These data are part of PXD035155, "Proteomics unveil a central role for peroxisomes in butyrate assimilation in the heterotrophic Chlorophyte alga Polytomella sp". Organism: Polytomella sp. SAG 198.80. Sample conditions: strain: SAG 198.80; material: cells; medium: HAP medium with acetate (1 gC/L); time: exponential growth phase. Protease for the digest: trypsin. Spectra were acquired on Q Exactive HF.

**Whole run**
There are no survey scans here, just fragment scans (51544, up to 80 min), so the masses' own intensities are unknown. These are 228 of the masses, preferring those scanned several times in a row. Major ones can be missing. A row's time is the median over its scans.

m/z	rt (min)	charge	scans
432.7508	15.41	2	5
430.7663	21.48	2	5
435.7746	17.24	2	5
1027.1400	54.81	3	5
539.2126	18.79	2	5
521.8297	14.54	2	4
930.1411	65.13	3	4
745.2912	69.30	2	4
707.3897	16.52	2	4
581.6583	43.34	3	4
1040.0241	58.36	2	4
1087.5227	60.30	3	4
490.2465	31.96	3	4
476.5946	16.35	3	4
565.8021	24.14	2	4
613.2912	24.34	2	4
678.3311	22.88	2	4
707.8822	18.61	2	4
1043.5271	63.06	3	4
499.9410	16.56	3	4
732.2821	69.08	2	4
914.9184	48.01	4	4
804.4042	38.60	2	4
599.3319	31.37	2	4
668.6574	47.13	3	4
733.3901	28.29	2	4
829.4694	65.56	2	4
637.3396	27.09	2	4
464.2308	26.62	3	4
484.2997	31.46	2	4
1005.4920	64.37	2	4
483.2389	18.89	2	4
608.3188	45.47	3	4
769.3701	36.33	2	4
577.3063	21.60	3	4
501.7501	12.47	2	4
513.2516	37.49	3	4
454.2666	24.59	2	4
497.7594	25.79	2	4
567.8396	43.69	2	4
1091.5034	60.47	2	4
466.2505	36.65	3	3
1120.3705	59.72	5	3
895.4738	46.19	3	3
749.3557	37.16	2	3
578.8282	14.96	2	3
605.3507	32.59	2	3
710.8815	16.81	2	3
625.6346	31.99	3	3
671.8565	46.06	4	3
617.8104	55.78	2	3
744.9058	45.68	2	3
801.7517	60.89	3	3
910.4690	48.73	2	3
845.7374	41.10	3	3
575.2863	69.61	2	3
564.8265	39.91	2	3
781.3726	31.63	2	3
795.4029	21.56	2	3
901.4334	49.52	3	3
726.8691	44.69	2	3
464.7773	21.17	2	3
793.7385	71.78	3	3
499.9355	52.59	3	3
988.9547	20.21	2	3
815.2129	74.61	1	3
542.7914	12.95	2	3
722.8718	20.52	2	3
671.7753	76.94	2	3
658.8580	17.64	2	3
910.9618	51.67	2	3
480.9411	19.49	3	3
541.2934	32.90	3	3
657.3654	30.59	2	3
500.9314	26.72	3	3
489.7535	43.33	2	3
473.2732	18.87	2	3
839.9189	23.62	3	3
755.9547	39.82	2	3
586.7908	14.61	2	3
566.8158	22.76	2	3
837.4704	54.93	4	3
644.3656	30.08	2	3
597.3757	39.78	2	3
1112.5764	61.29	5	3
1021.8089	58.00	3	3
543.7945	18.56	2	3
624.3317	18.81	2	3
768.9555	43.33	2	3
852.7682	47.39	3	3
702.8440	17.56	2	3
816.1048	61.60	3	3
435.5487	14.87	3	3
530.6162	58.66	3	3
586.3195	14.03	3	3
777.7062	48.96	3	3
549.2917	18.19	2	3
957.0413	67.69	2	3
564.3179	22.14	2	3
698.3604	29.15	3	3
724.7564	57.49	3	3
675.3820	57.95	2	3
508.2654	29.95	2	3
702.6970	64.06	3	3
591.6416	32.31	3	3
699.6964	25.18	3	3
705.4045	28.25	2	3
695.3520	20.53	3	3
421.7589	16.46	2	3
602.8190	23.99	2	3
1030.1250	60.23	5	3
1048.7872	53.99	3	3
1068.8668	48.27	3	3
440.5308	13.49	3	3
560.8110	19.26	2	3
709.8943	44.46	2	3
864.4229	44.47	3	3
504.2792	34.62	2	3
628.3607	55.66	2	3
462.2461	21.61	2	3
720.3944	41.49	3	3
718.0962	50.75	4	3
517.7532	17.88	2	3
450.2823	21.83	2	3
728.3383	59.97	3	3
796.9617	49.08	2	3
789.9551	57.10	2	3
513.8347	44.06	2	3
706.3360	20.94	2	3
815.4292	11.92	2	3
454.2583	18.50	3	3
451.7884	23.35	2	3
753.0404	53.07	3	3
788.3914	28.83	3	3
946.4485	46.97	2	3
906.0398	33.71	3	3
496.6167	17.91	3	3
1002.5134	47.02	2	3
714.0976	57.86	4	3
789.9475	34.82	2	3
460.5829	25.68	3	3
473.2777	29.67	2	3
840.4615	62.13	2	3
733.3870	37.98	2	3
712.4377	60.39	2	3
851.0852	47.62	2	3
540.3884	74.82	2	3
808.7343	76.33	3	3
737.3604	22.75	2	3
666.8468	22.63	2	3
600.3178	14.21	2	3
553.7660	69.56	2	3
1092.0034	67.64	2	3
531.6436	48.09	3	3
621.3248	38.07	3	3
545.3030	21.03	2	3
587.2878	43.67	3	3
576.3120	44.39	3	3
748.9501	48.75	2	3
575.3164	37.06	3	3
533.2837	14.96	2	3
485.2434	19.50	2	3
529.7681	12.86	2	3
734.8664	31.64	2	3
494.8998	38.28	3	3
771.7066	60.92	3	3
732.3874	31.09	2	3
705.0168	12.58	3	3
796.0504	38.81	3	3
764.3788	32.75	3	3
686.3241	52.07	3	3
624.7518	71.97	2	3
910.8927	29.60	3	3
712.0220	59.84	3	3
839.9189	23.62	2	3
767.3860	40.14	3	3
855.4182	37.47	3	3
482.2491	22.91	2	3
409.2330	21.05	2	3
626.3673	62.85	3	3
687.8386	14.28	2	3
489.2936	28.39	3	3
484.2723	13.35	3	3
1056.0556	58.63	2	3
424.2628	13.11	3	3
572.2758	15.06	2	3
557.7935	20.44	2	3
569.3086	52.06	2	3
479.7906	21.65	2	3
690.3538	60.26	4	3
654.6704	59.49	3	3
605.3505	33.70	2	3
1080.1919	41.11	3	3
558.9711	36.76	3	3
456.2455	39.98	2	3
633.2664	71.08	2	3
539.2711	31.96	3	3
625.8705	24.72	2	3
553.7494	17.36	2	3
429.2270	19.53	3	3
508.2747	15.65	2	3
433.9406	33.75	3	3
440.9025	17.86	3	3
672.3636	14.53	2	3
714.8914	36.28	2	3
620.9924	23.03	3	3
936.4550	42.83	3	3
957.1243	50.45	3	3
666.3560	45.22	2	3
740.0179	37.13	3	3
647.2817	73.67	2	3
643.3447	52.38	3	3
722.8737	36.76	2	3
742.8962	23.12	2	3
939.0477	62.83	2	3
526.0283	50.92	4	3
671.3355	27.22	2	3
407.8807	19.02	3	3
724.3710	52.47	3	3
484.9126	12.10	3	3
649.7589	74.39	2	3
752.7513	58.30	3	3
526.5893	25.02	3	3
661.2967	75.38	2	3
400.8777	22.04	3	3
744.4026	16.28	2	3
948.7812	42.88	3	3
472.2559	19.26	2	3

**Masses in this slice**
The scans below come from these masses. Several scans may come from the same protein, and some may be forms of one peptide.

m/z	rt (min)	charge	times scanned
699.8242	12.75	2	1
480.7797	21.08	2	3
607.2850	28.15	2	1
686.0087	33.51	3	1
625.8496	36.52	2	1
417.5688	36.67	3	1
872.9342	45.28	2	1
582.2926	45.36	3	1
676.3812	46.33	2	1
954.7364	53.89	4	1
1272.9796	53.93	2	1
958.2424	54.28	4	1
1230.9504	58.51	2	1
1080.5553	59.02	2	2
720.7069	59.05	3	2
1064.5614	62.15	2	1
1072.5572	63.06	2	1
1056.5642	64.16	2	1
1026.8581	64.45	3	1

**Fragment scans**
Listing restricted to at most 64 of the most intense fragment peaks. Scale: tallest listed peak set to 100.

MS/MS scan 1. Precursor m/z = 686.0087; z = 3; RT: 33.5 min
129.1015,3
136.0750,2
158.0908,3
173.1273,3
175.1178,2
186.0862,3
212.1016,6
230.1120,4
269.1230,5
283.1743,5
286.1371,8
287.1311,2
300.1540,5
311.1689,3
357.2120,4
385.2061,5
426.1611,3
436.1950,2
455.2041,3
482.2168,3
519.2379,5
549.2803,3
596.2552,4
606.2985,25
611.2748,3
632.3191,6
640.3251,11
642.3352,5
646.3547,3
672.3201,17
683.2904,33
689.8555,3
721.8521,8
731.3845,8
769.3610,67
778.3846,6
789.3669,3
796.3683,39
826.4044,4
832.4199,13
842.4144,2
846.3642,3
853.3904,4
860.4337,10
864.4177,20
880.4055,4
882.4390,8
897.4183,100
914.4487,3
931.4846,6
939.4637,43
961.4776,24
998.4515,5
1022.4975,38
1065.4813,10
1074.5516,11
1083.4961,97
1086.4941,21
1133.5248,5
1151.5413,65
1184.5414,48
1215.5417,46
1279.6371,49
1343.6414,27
Assignment: GATVGDIVKEM[Oxidation]GIYGLC[Carbamidomethyl]TR (99%)
Source protein: Mitochondrial phosphate carrier protein (PPAR00522_LOCUS16904, A0A7S0V9K2, Polytomella parva)
Ions assigned: 136.08 is Imm-Y; 158.09 is y1-NH3; 175.12 is y1; 212.10 is b3-H2O; 230.11 is b3; 286.14 is int GDI; 311.17 is b4-H2O; 357.21 is int VKE; 385.21 is int VGDI; 436.20 is y3; 549.28 is y4; 606.30 is y5; 640.33 is y11-CH4SO++; 672.32 is y11++; 689.86 is y12-CH4SO++; 721.85 is y12++; 769.36 is y6; 832.42 is y15-CH4SO++; 864.42 is y15++; 882.44 is y7; 939.46 is y8; 1022.50 is y9-CH4SO; 1086.49 is y9; 1151.54 is y10-CH4SO; 1215.54 is y10; 1279.64 is y11-CH4SO; 1343.64 is y11

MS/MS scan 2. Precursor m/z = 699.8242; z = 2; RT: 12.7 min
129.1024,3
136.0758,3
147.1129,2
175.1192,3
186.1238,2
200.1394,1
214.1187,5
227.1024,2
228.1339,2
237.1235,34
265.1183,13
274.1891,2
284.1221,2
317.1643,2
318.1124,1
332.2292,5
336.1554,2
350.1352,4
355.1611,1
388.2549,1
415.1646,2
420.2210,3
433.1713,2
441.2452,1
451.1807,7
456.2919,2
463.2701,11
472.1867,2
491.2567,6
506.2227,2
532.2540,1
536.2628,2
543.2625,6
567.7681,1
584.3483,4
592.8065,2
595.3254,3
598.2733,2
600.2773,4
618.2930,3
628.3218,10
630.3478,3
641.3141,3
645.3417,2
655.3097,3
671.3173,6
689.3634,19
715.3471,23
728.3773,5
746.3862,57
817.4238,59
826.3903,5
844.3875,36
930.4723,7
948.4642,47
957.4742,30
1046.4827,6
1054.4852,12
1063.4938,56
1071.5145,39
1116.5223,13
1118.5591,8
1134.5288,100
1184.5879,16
Assignment: TYADMAGPEMGKK (99%)
Source protein: Mitochondrial phosphate carrier protein (PPAR00522_LOCUS16904, A0A7S0V9K2, Polytomella parva)
Ions assigned: 129.10 is y1-H2O; 136.08 is Imm-Y; 147.11 is y1; 186.12 is int GK; 227.10 is int PE; 237.12 is a2; 265.12 is b2; 284.12 is int GPE; 317.16 is int MGK; 318.11 is int ADM; 332.23 is y3; 336.16 is b3; 350.14 is int YAD; 355.16 is int AGPE; 415.16 is int GPEM; 433.17 is b4-H2O; 451.18 is b4; 463.27 is y4; 532.25 is y10++; 543.26 is int PEMGK; 567.77 is y11++; 689.36 is y6; 728.38 is y7-H2O; 746.39 is y7; 817.42 is y8; 948.46 is y9; 1063.49 is y10; 1116.52 is y11-H2O; 1134.53 is y11

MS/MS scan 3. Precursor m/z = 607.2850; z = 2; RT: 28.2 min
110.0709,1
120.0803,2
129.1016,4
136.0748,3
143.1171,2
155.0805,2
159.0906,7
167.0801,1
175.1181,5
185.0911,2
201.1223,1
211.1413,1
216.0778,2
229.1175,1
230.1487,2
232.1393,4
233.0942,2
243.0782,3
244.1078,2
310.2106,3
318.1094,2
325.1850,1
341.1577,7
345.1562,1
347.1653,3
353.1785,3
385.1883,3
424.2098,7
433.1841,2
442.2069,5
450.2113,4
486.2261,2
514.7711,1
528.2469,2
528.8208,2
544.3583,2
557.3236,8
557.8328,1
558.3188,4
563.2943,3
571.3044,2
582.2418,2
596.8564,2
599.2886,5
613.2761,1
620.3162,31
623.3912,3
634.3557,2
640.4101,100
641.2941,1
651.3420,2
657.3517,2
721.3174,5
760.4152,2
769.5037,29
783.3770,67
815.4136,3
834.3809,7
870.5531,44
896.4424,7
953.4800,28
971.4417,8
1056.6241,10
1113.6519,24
Assignment: EMGIYGLC[Propionamide]TR (75%)
Source protein: Mitochondrial phosphate carrier protein (PPAR00522_LOCUS16904, A0A7S0V9K2, Polytomella parva), if the peptide is right
Ions assigned: 136.07 is Imm-Y; 175.12 is y1; 233.09 is a2; 243.08 is b2-H2O; 318.11 is b3; 345.16 is int GLC[Propionamide]; 433.18 is y3-NH3; 450.21 is y3; 563.29 is y4; 620.32 is y5; 783.38 is y6; 953.48 is y8

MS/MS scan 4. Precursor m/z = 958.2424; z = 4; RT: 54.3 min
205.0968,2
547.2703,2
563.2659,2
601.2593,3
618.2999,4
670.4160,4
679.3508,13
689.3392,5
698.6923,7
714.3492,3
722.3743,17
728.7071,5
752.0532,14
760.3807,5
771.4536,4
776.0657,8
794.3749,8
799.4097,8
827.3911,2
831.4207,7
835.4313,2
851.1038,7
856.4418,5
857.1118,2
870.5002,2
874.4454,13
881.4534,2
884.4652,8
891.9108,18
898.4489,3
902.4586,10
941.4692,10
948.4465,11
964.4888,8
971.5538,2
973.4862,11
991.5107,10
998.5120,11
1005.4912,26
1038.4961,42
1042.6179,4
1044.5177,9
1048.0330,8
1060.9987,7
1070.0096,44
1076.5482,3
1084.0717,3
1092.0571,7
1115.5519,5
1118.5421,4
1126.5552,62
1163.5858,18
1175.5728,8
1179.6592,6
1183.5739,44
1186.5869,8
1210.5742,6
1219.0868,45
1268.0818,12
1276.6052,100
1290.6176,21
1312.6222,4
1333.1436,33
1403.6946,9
Assignment: KIELYSTEYYITC[Carbamidomethyl]GLGGVASC[Propionamide]GLTHTAVTPLDVVK (35%)
Source protein: Mitochondrial phosphate carrier protein (PPAR00522_LOCUS16904, A0A7S0V9K2, Polytomella parva), if the peptide is right
Ions assigned: 670.42 is y6; 771.45 is y7; 776.07 is y23+++; 835.43 is b7; 856.44 is y16++; 964.49 is b8; 998.51 is y20++; 1042.62 is y10; 1163.59 is y23++; 1179.66 is y11; 1210.57 is b22-NH3++; 1219.09 is b22++; 1290.62 is b10; 1403.69 is b11

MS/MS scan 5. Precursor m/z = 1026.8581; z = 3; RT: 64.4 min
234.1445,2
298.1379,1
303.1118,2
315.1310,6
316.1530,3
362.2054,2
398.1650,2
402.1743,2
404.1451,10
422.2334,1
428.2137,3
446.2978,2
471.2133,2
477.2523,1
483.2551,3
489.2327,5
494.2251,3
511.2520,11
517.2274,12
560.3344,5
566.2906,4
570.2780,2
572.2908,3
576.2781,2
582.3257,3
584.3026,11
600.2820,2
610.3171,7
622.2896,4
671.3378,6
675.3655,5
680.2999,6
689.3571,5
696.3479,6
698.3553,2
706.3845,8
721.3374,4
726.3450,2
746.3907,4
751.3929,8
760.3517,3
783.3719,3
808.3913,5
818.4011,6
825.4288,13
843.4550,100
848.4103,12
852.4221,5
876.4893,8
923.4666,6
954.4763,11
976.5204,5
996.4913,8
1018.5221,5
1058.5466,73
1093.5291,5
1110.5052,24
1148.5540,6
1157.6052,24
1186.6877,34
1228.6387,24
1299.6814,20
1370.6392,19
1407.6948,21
Assignment: GEQLGVSFGAGYIAGVLC[Carbamidomethyl]AAVSQPADNLVSK (99%)
Source protein: Mitochondrial phosphate carrier protein (PPAR00522_LOCUS16904, A0A7S0V9K2, Polytomella parva)
Ions assigned: 234.14 is y2; 303.11 is int C[Carbamidomethyl]AA; 315.13 is b3; 398.17 is int PADN; 422.23 is y8++; 428.21 is b4; 446.30 is y4; 477.25 is y9-H2O++; 511.25 is int PADNL; 560.33 is y5; 566.29 is b6-H2O; 584.30 is b6; 610.32 is int PADNLV; 671.34 is b7; 675.37 is y6; 746.39 is y7; 818.40 is b8; 843.46 is y8; 954.48 is y9-NH3; 1058.55 is y10; 1148.55 is b12-H2O; 1157.61 is y11; 1228.64 is y12; 1299.68 is y13; 1407.69 is b15

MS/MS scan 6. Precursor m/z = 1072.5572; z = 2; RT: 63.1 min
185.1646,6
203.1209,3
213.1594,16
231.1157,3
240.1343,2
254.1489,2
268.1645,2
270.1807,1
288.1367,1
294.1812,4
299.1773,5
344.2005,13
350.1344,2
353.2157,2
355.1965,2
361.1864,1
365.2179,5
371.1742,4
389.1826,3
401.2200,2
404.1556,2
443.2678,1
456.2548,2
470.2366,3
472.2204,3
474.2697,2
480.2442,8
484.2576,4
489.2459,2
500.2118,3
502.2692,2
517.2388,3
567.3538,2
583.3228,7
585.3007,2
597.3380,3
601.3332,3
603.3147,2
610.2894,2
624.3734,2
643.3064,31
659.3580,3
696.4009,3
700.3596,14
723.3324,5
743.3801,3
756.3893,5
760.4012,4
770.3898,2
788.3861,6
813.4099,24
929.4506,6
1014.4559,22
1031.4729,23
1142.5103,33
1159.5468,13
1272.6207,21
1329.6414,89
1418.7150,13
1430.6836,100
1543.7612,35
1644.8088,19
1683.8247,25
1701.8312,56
Assignment: IVMVGTLTGLQW[Dioxidation]GIYDAFK (90%)
Source protein: Mitochondrial phosphate carrier protein (PPAR00522_LOCUS16904, A0A7S0V9K2, Polytomella parva)
Ions assigned: 185.16 is a2; 203.12 is int VM-CO; 213.16 is b2; 231.12 is int VM; 288.14 is int MVG; 294.18 is y2; 344.20 is b3; 350.13 is int YDA; 365.22 is y3; 389.18 is int W[Dioxidation]GI; 404.16 is int QW[Dioxidation]G; 443.27 is b4; 480.24 is y4; 517.24 is int GLQW[Dioxidation]; 583.32 is b6-H2O; 601.33 is b6; 643.31 is y5; 696.40 is b7-H2O; 756.39 is y6; 813.41 is y7; 1014.46 is y8-NH3; 1031.47 is y8; 1142.51 is y9-NH3; 1159.55 is y9; 1272.62 is y10; 1329.64 is y11; 1430.68 is y12; 1543.76 is y13; 1644.81 is y14; 1683.82 is y15-H2O; 1701.83 is y15

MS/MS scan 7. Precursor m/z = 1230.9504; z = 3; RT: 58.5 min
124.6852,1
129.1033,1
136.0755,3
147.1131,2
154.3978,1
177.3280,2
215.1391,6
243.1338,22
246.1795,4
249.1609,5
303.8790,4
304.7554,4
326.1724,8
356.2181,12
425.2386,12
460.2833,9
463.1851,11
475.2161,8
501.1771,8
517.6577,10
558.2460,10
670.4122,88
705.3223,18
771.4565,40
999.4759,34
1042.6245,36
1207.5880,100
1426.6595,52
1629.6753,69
Assignment: IELYSTEYYITC[Carbamidomethyl]GLGGVASC[Carbamidomethyl]GLTHTAVTPLDVVK selected as M+3 (90%)
Source protein: Mitochondrial phosphate carrier protein (PPAR00522_LOCUS16904, A0A7S0V9K2, Polytomella parva)
Ions assigned: 129.10 is y1-H2O; 136.08 is Imm-Y; 147.11 is y1; 215.14 is a2; 243.13 is b2; 246.18 is y2; 326.17 is int PLD; 356.22 is b3; 425.24 is int PLDV; 460.28 is y4; 670.41 is y6; 771.46 is y7; 999.48 is b8; 1042.62 is y10

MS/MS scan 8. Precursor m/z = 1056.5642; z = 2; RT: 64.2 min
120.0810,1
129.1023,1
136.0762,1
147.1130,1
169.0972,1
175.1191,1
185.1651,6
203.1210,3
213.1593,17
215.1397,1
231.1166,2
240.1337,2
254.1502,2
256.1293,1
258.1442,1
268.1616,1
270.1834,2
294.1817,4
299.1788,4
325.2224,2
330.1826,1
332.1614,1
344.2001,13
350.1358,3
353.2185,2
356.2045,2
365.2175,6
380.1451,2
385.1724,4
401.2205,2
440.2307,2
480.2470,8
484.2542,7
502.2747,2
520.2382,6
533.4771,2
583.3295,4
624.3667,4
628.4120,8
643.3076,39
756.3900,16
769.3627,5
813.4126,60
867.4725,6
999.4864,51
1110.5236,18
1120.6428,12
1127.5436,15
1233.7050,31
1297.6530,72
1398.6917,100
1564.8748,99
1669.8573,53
Relative to scan 6, this peptide measures about 31.99 Da lighter. Shared peaks include that scan's b2, b3, y2, y3, y4, y5, y6 and y7. Moved by the same mass: that scan's y8 to 999.49, y9 to 1127.54, y11 to 1297.65, y12 to 1398.69, y15 to 1669.86.
Assignment: IVMVGTLTGLQWGIYDAFK (99%)
Source protein: Mitochondrial phosphate carrier protein (PPAR00522_LOCUS16904, A0A7S0V9K2, Polytomella parva)
Ions assigned: 120.08 is Imm-F; 129.10 is y1-H2O; 136.08 is Imm-Y; 147.11 is y1; 185.17 is a2; 203.12 is int VM-CO; 213.16 is b2; 215.14 is int TL; 231.12 is int VM; 240.13 is int VGT-H2O; 258.14 is int VGT; 294.18 is y2; 330.18 is int VMV; 344.20 is b3; 350.14 is int YDA; 365.22 is y3; 480.25 is y4; 583.33 is b6-H2O; 643.31 is y5; 756.39 is y6; 813.41 is y7; 999.49 is y8; 1110.52 is y9-NH3; 1127.54 is y9; 1297.65 is y11; 1398.69 is y12; 1669.86 is y15

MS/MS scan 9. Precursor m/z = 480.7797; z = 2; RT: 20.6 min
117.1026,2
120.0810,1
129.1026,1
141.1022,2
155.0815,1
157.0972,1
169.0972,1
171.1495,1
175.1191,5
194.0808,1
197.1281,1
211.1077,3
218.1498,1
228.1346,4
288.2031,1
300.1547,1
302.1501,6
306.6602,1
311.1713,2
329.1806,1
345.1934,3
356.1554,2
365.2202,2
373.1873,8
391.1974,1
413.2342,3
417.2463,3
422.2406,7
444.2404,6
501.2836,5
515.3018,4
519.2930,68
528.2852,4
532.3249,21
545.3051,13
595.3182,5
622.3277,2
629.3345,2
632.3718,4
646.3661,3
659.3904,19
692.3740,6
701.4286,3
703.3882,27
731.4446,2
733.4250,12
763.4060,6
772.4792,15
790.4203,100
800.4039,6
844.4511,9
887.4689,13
Assignment: VQTIPGFAK (99%)
Source protein: Mitochondrial phosphate carrier protein (PPAR00522_LOCUS16904, A0A7S0V9K2, Polytomella parva)
Ions assigned: 120.08 is Imm-F; 129.10 is y1-H2O; 211.11 is b2-NH3; 218.15 is y2; 228.13 is b2; 302.15 is int PGF; 311.17 is b3-H2O; 329.18 is b3; 365.22 is y3; 373.19 is int PGFA; 422.24 is y4; 519.29 is y5; 632.37 is y6; 733.43 is y7; 844.45 is y8-NH3

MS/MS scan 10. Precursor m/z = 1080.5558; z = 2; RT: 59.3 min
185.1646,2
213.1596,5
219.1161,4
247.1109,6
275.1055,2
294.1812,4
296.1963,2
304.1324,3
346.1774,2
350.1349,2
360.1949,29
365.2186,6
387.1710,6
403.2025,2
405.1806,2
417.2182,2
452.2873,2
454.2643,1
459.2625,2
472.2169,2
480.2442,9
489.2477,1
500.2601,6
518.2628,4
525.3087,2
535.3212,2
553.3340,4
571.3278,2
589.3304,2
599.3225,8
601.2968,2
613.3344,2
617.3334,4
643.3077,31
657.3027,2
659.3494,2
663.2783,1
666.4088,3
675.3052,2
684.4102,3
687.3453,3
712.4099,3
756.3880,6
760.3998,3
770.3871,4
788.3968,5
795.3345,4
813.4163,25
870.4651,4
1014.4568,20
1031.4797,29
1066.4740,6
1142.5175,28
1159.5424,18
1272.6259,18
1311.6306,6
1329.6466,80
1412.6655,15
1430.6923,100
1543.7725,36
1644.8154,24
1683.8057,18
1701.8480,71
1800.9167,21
Against scan 6, this peptide measures about 16.00 Da heavier. Shared peaks include that scan's y8, y9, y10, y11, y12, y13, y14 and y15. Shifted by that mass: that scan's b3 to 360.19, b4 to 459.26, b6 to 617.33.
Assignment: IVM[Oxidation]VGTLTGLQW[Dioxidation]GIYDAFK (90%)
Source protein: Mitochondrial phosphate carrier protein (PPAR00522_LOCUS16904, A0A7S0V9K2, Polytomella parva)
Ions assigned: 185.16 is a2; 213.16 is b2; 219.12 is int VM[Oxidation]-CO; 247.11 is int VM[Oxidation]; 294.18 is y2; 296.20 is b3-CH4SO; 304.13 is int M[Oxidation]VG; 346.18 is int VM[Oxidation]V; 350.13 is int YDA; 360.19 is b3; 365.22 is y3; 403.20 is int VM[Oxidation]VG; 405.18 is int M[Oxidation]VGT; 452.29 is b5-CH4SO; 459.26 is b4; 480.24 is y4; 553.33 is b6-CH4SO; 599.32 is b6-H2O; 617.33 is b6; 643.31 is y5; 712.41 is b7-H2O; 756.39 is y6; 813.42 is y7; 1014.46 is y8-NH3; 1031.48 is y8; 1142.52 is y9-NH3; 1159.54 is y9; 1272.63 is y10; 1311.63 is y11-H2O; 1329.65 is y11; 1430.69 is y12; 1543.77 is y13; 1644.82 is y14; 1701.85 is y15; 1800.92 is y16

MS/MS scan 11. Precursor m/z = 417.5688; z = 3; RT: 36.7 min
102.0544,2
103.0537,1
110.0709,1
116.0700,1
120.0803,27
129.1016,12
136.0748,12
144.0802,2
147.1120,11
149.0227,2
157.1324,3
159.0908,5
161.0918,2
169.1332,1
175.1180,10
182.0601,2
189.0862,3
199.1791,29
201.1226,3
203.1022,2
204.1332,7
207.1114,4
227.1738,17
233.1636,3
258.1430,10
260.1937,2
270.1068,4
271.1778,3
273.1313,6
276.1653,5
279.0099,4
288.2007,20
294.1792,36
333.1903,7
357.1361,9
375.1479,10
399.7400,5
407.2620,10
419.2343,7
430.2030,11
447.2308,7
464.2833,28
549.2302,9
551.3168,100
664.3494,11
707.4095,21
Assignment: IISTEGVSGLFK (99%)
Source protein: Mitochondrial phosphate carrier protein (PPAR00522_LOCUS16904, A0A7S0V9K2, Polytomella parva)
Ions assigned: 102.05 is Imm-E; 120.08 is Imm-F; 129.10 is y1-H2O; 147.11 is y1; 161.09 is int ST-CO; 189.09 is int ST; 199.18 is a2; 201.12 is int IS; 204.13 is y3++; 227.17 is b2; 258.14 is int SGL; 294.18 is y2; 375.15 is int STEG; 407.26 is y3; 464.28 is y4; 551.32 is y5; 707.41 is y7

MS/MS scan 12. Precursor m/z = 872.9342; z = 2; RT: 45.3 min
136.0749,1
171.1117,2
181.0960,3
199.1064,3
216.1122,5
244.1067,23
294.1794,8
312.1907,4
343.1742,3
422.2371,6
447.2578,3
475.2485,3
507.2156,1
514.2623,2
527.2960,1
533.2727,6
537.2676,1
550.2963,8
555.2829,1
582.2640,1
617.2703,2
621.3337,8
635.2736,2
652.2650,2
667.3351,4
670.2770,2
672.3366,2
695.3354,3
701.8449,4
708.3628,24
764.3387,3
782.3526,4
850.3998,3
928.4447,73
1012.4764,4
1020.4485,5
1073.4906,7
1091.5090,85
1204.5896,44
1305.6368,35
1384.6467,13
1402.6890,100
Assignment: GWVPTLYGYSAQGAFK (99%)
Source protein: Mitochondrial phosphate carrier protein (PPAR00522_LOCUS16904, A0A7S0V9K2, Polytomella parva)
Ions assigned: 136.07 is Imm-Y; 171.11 is int PT-CO; 181.10 is int PT-H2O; 199.11 is int PT; 216.11 is a2; 244.11 is b2; 294.18 is y2; 312.19 is int PTL; 343.17 is b3; 422.24 is y4; 475.25 is int PTLY; 533.27 is y5-NH3; 550.30 is y5; 621.33 is y6; 695.34 is int PTLYGY; 701.84 is y13++; 708.36 is y7; 928.44 is y9; 1073.49 is y10-H2O; 1091.51 is y10; 1204.59 is y11; 1305.64 is y12; 1402.69 is y13

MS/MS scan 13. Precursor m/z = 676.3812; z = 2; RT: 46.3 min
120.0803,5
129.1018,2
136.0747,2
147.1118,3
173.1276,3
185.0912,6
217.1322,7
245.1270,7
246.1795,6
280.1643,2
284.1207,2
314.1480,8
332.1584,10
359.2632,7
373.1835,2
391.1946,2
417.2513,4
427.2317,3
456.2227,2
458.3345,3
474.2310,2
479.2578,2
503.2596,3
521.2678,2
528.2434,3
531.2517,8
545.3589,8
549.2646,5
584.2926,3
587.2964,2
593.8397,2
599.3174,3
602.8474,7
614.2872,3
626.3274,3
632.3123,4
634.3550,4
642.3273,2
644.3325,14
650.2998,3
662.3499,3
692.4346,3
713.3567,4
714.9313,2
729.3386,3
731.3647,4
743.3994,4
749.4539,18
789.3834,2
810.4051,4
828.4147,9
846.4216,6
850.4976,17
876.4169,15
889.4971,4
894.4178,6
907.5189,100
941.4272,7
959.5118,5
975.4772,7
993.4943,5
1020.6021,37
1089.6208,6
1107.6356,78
Assignment: FPSIGTGFSVIVK (99%)
Source protein: Mitochondrial phosphate carrier protein (PPAR00522_LOCUS16904, A0A7S0V9K2, Polytomella parva)
Ions assigned: 120.08 is Imm-F; 129.10 is y1-H2O; 147.11 is y1; 185.09 is int PS; 217.13 is a2; 245.13 is b2; 246.18 is y2; 314.15 is b3-H2O; 332.16 is b3; 359.26 is y3; 391.19 is int GFSV; 427.23 is b4-H2O; 458.33 is y4; 545.36 is y5; 593.84 is y12-H2O++; 602.85 is y12++; 692.43 is y6; 749.45 is y7; 789.38 is b8-H2O; 850.50 is y8; 876.42 is b9-H2O; 907.52 is y9; 993.49 is b10; 1020.60 is y10; 1089.62 is y11-H2O; 1107.64 is y11

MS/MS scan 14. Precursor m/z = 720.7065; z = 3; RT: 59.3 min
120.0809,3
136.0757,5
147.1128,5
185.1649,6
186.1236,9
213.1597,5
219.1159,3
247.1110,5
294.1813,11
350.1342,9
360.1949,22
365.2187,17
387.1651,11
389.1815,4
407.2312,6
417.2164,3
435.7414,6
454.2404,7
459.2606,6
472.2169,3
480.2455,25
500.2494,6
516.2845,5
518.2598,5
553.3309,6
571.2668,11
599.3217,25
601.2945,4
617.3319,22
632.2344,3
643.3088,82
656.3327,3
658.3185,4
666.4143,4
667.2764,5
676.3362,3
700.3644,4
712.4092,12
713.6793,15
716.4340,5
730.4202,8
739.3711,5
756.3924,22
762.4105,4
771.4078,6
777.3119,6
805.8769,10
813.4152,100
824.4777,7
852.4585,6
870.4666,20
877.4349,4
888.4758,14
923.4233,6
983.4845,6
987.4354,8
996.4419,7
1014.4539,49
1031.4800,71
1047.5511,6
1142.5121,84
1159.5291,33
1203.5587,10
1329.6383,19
Same neutral mass as scan 10, in a different charge state and at about the same time. Recurring here: scan 10's y2, y3, y4, y5, y6, y7, y8 and y11.
Assignment: IVM[Oxidation]VGTLTGLQW[Dioxidation]GIYDAFK (90%)
Source protein: Mitochondrial phosphate carrier protein (PPAR00522_LOCUS16904, A0A7S0V9K2, Polytomella parva)
Ions assigned: 120.08 is Imm-F; 136.08 is Imm-Y; 147.11 is y1; 185.16 is a2; 213.16 is b2; 219.12 is int VM[Oxidation]-CO; 247.11 is int VM[Oxidation]; 294.18 is y2; 350.13 is int YDA; 360.19 is b3; 365.22 is y3; 389.18 is int W[Dioxidation]GI; 459.26 is b4; 480.25 is y4; 516.28 is b5; 553.33 is b6-CH4SO; 571.27 is y9-H2O++; 599.32 is b6-H2O; 617.33 is b6; 643.31 is y5; 666.41 is b7-CH4SO; 712.41 is b7-H2O; 730.42 is b7; 739.37 is y6-NH3; 756.39 is y6; 813.42 is y7; 1014.45 is y8-NH3; 1031.48 is y8; 1142.51 is y9-NH3; 1329.64 is y11

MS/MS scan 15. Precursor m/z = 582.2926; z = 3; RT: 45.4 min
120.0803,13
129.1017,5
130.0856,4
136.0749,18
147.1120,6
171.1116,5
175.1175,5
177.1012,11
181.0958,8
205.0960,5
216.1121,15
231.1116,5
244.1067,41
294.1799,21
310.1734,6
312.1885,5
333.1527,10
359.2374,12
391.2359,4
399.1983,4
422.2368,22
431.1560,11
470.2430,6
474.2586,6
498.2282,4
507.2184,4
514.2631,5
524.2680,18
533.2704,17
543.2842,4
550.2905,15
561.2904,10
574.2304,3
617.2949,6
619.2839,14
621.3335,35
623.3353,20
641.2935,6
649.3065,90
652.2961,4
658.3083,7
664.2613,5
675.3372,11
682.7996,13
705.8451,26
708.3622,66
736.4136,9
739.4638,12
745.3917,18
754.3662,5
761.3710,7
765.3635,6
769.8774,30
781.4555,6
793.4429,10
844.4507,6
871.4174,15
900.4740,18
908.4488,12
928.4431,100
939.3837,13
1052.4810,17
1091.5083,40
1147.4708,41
Same neutral mass as scan 12, in a different charge state and at about the same time. Shared peaks include that scan's b2, y2, y4, y5, y6, y7, y9 and y10.
Assignment: GWVPTLYGYSAQGAFK (99%)
Source protein: Mitochondrial phosphate carrier protein (PPAR00522_LOCUS16904, A0A7S0V9K2, Polytomella parva)
Ions assigned: 120.08 is Imm-F; 129.10 is y1-H2O; 130.09 is y1-NH3; 136.07 is Imm-Y; 147.11 is y1; 216.11 is a2; 244.11 is b2; 294.18 is y2; 312.19 is int PTL; 422.24 is y4; 533.27 is y5-NH3; 550.29 is y5; 621.33 is y6; 708.36 is y7; 871.42 is y8; 928.44 is y9; 1091.51 is y10

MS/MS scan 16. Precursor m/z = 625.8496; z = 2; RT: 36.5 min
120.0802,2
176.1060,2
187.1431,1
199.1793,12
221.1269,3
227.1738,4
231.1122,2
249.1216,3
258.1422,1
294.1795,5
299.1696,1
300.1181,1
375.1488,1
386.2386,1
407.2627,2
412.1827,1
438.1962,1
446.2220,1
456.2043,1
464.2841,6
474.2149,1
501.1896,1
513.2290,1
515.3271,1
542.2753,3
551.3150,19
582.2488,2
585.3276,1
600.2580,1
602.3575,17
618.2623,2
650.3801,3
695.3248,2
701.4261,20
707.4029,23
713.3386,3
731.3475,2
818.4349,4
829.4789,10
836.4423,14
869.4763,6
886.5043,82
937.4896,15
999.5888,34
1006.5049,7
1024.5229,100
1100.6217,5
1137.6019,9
The same neutral mass as scan 11, at another charge and at about the same time. Recurring here: that scan's b2, y2, y3, y4, y5 and y7.
Assignment: IISTEGVSGLFK (99%)
Source protein: Mitochondrial phosphate carrier protein (PPAR00522_LOCUS16904, A0A7S0V9K2, Polytomella parva)
Ions assigned: 120.08 is Imm-F; 199.18 is a2; 227.17 is b2; 258.14 is int SGL; 294.18 is y2; 375.15 is int STEG; 407.26 is y3; 464.28 is y4; 551.32 is y5; 650.38 is y6; 707.40 is y7; 818.43 is y8-H2O; 836.44 is y8; 937.49 is y9; 1006.50 is y10-H2O; 1024.52 is y10; 1137.60 is y11
Probably mixed in: FTIGQVSQIVR/2 at m/z 624.36, with 249.12 is b2; 515.33 is y4; 602.36 is y5; 701.43 is y6; 829.48 is y7; 886.50 is y8; 999.59 is y9

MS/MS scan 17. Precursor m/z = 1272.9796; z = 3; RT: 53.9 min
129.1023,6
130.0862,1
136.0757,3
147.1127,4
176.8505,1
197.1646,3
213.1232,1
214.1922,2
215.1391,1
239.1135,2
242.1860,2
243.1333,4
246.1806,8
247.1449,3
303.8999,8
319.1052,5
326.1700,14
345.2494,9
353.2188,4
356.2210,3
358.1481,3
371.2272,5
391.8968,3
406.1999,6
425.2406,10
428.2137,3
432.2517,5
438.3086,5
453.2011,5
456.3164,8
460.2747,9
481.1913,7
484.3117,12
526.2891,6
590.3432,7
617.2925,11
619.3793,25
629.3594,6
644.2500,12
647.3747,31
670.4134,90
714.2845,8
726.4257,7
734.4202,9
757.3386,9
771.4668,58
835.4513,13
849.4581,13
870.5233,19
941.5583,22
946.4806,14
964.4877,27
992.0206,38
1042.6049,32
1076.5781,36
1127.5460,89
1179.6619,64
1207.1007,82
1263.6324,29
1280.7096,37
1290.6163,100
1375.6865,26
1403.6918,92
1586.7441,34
Assignment: KIELYSTEYYITC[Carbamidomethyl]GLGGVASC[Carbamidomethyl]GLTHTAVTPLDVVK selected as M+1 (99%)
Source protein: Mitochondrial phosphate carrier protein (PPAR00522_LOCUS16904, A0A7S0V9K2, Polytomella parva)
Ions assigned: 129.10 is y1-H2O; 130.09 is y1-NH3; 136.08 is Imm-Y; 147.11 is y1; 214.19 is a2; 215.14 is int IT; 239.11 is int TH; 242.19 is b2; 243.13 is int IE; 246.18 is y2; 319.11 is int TC[Carbamidomethyl]G; 326.17 is int PLD; 345.25 is y3; 353.22 is b3-H2O; 371.23 is b3; 425.24 is int PLDV; 456.32 is a4; 460.27 is y4; 481.19 is int YSTE; 484.31 is b4; 590.34 is y11++; 619.38 is a5; 629.36 is b5-H2O; 647.37 is b5; 670.41 is y6; 734.42 is b6; 771.47 is y7; 835.45 is b7; 849.46 is y16++; 870.52 is y8; 941.56 is y9; 946.48 is b8-H2O; 964.49 is b8; 1042.60 is y10; 1076.58 is y22++; 1127.55 is b9; 1179.66 is y11; 1207.10 is y24++; 1263.63 is y25++; 1280.71 is y12; 1290.62 is b10; 1403.69 is b11

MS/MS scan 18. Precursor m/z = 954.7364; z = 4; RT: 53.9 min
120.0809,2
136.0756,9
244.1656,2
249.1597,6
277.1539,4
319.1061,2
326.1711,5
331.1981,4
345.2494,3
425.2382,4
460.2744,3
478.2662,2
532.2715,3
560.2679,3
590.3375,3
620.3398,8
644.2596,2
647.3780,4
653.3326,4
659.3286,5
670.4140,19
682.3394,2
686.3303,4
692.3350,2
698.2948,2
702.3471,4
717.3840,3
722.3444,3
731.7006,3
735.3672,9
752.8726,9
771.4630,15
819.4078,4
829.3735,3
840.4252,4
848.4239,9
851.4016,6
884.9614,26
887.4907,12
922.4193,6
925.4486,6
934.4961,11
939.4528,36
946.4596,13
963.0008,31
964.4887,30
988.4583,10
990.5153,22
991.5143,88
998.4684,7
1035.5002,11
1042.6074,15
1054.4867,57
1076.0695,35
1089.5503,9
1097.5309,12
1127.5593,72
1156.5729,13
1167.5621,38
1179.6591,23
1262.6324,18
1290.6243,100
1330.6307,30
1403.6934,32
Assignment: KIELYSTEYYITC[Carbamidomethyl]GLGGVASC[Carbamidomethyl]GLTHTAVTPLDVVK (90%)
Source protein: Mitochondrial phosphate carrier protein (PPAR00522_LOCUS16904, A0A7S0V9K2, Polytomella parva)
Ions assigned: 136.08 is Imm-Y; 249.16 is int LY-CO; 277.15 is int LY; 319.11 is int TC[Carbamidomethyl]G; 326.17 is int PLD; 345.25 is y3; 425.24 is int PLDV; 460.27 is y4; 590.34 is y11++; 647.38 is b5; 670.41 is y6; 702.35 is b11++; 717.38 is b6-NH3; 752.87 is b12++; 771.46 is y7; 840.43 is y16-H2O++; 884.96 is y17++; 925.45 is b25+++; 934.50 is y18++; 946.46 is b16++; 963.00 is y19++; 964.49 is b8; 991.51 is y20++; 1042.61 is y10; 1127.56 is b9; 1156.57 is y23++; 1179.66 is y11; 1290.62 is b10; 1403.69 is b11

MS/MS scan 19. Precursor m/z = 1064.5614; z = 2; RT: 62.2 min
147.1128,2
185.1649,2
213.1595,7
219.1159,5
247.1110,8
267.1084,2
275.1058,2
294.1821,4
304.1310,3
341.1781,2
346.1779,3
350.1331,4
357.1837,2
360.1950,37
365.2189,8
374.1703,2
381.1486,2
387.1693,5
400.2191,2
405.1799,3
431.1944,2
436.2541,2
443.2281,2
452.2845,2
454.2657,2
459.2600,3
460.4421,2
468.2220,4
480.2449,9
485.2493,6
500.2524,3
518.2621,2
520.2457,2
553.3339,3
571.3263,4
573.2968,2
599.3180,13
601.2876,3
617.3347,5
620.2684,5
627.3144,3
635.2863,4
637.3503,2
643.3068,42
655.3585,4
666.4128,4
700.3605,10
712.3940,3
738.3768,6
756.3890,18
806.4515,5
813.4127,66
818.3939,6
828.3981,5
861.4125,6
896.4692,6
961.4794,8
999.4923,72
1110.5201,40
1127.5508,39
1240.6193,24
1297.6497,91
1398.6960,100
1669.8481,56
Compared with scan 8, the neutral mass is about 15.99 Da heavier. Shared peaks include that scan's y5, y6, y7, y8, y9, y11, y12 and y15. Shifted by that mass: that scan's b3 to 360.20.
Assignment: IVM[Oxidation]VGTLTGLQWGIYDAFK (99%)
Source protein: Mitochondrial phosphate carrier protein (PPAR00522_LOCUS16904, A0A7S0V9K2, Polytomella parva)
Ions assigned: 147.11 is y1; 185.16 is a2; 213.16 is b2; 219.12 is int VM[Oxidation]-CO; 247.11 is int VM[Oxidation]; 294.18 is y2; 304.13 is int M[Oxidation]VG; 346.18 is int VM[Oxidation]V; 350.13 is int YDA; 360.20 is b3; 365.22 is y3; 400.22 is int TGLQ; 405.18 is int M[Oxidation]VGT; 452.28 is b5-CH4SO; 459.26 is b4; 480.24 is y4; 485.25 is int GLQW; 553.33 is b6-CH4SO; 599.32 is b6-H2O; 617.33 is b6; 643.31 is y5; 666.41 is b7-CH4SO; 712.39 is b7-H2O; 738.38 is y6-H2O; 756.39 is y6; 813.41 is y7; 999.49 is y8; 1110.52 is y9-NH3; 1127.55 is y9; 1240.62 is y10; 1297.65 is y11; 1398.70 is y12; 1669.85 is y15

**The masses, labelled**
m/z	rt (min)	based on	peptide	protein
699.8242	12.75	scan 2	TYADMAGPEMGKK	Mitochondrial phosphate carrier protein (A0A7S0V9K2)
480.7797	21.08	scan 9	VQTIPGFAK	Mitochondrial phosphate carrier protein (A0A7S0V9K2)
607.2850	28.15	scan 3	EMGIYGLC[Propionamide]TR (uncertain)	Mitochondrial phosphate carrier protein (A0A7S0V9K2), if the peptide is right
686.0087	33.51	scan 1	GATVGDIVKEM[Oxidation]GIYGLC[Carbamidomethyl]TR	Mitochondrial phosphate carrier protein (A0A7S0V9K2)
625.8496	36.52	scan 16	IISTEGVSGLFK	Mitochondrial phosphate carrier protein (A0A7S0V9K2)
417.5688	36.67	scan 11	IISTEGVSGLFK	Mitochondrial phosphate carrier protein (A0A7S0V9K2)
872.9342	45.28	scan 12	GWVPTLYGYSAQGAFK	Mitochondrial phosphate carrier protein (A0A7S0V9K2)
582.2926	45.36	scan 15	GWVPTLYGYSAQGAFK	Mitochondrial phosphate carrier protein (A0A7S0V9K2)
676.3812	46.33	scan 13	FPSIGTGFSVIVK	Mitochondrial phosphate carrier protein (A0A7S0V9K2)
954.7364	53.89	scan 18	KIELYSTEYYITC[Carbamidomethyl]GLGGVASC[Carbamidomethyl]GLTHTAVTPLDVVK	Mitochondrial phosphate carrier protein (A0A7S0V9K2)
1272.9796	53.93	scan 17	KIELYSTEYYITC[Carbamidomethyl]GLGGVASC[Carbamidomethyl]GLTHTAVTPLDVVK selected as M+1	Mitochondrial phosphate carrier protein (A0A7S0V9K2)
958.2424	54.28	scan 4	KIELYSTEYYITC[Carbamidomethyl]GLGGVASC[Propionamide]GLTHTAVTPLDVVK (only a guess)	Mitochondrial phosphate carrier protein (A0A7S0V9K2), if the peptide is right
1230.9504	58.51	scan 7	IELYSTEYYITC[Carbamidomethyl]GLGGVASC[Carbamidomethyl]GLTHTAVTPLDVVK selected as M+3	Mitochondrial phosphate carrier protein (A0A7S0V9K2)
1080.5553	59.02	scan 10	IVM[Oxidation]VGTLTGLQW[Dioxidation]GIYDAFK	Mitochondrial phosphate carrier protein (A0A7S0V9K2)
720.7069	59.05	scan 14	IVM[Oxidation]VGTLTGLQW[Dioxidation]GIYDAFK	Mitochondrial phosphate carrier protein (A0A7S0V9K2)
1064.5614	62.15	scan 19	IVM[Oxidation]VGTLTGLQWGIYDAFK	Mitochondrial phosphate carrier protein (A0A7S0V9K2)
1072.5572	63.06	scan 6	IVMVGTLTGLQW[Dioxidation]GIYDAFK	Mitochondrial phosphate carrier protein (A0A7S0V9K2)
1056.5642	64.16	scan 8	IVMVGTLTGLQWGIYDAFK	Mitochondrial phosphate carrier protein (A0A7S0V9K2)
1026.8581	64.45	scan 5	GEQLGVSFGAGYIAGVLC[Carbamidomethyl]AAVSQPADNLVSK	Mitochondrial phosphate carrier protein (A0A7S0V9K2)

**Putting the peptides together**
- Scans 1, 2, 5, 6, 7, 8, 9, 10, 11, 12, 13, 14, 15, 16, 17, 18 and 19: 10 peptides of Mitochondrial phosphate carrier protein (PPAR00522_LOCUS16904, A0A7S0V9K2, Polytomella parva). These scans cover residues 42-76, 86-98, 108-123, 133-145, 176-184, 193-204, 246-276, 282-300 and 306-324 of its 340 residues. Scans 3 and 4 may belong here too.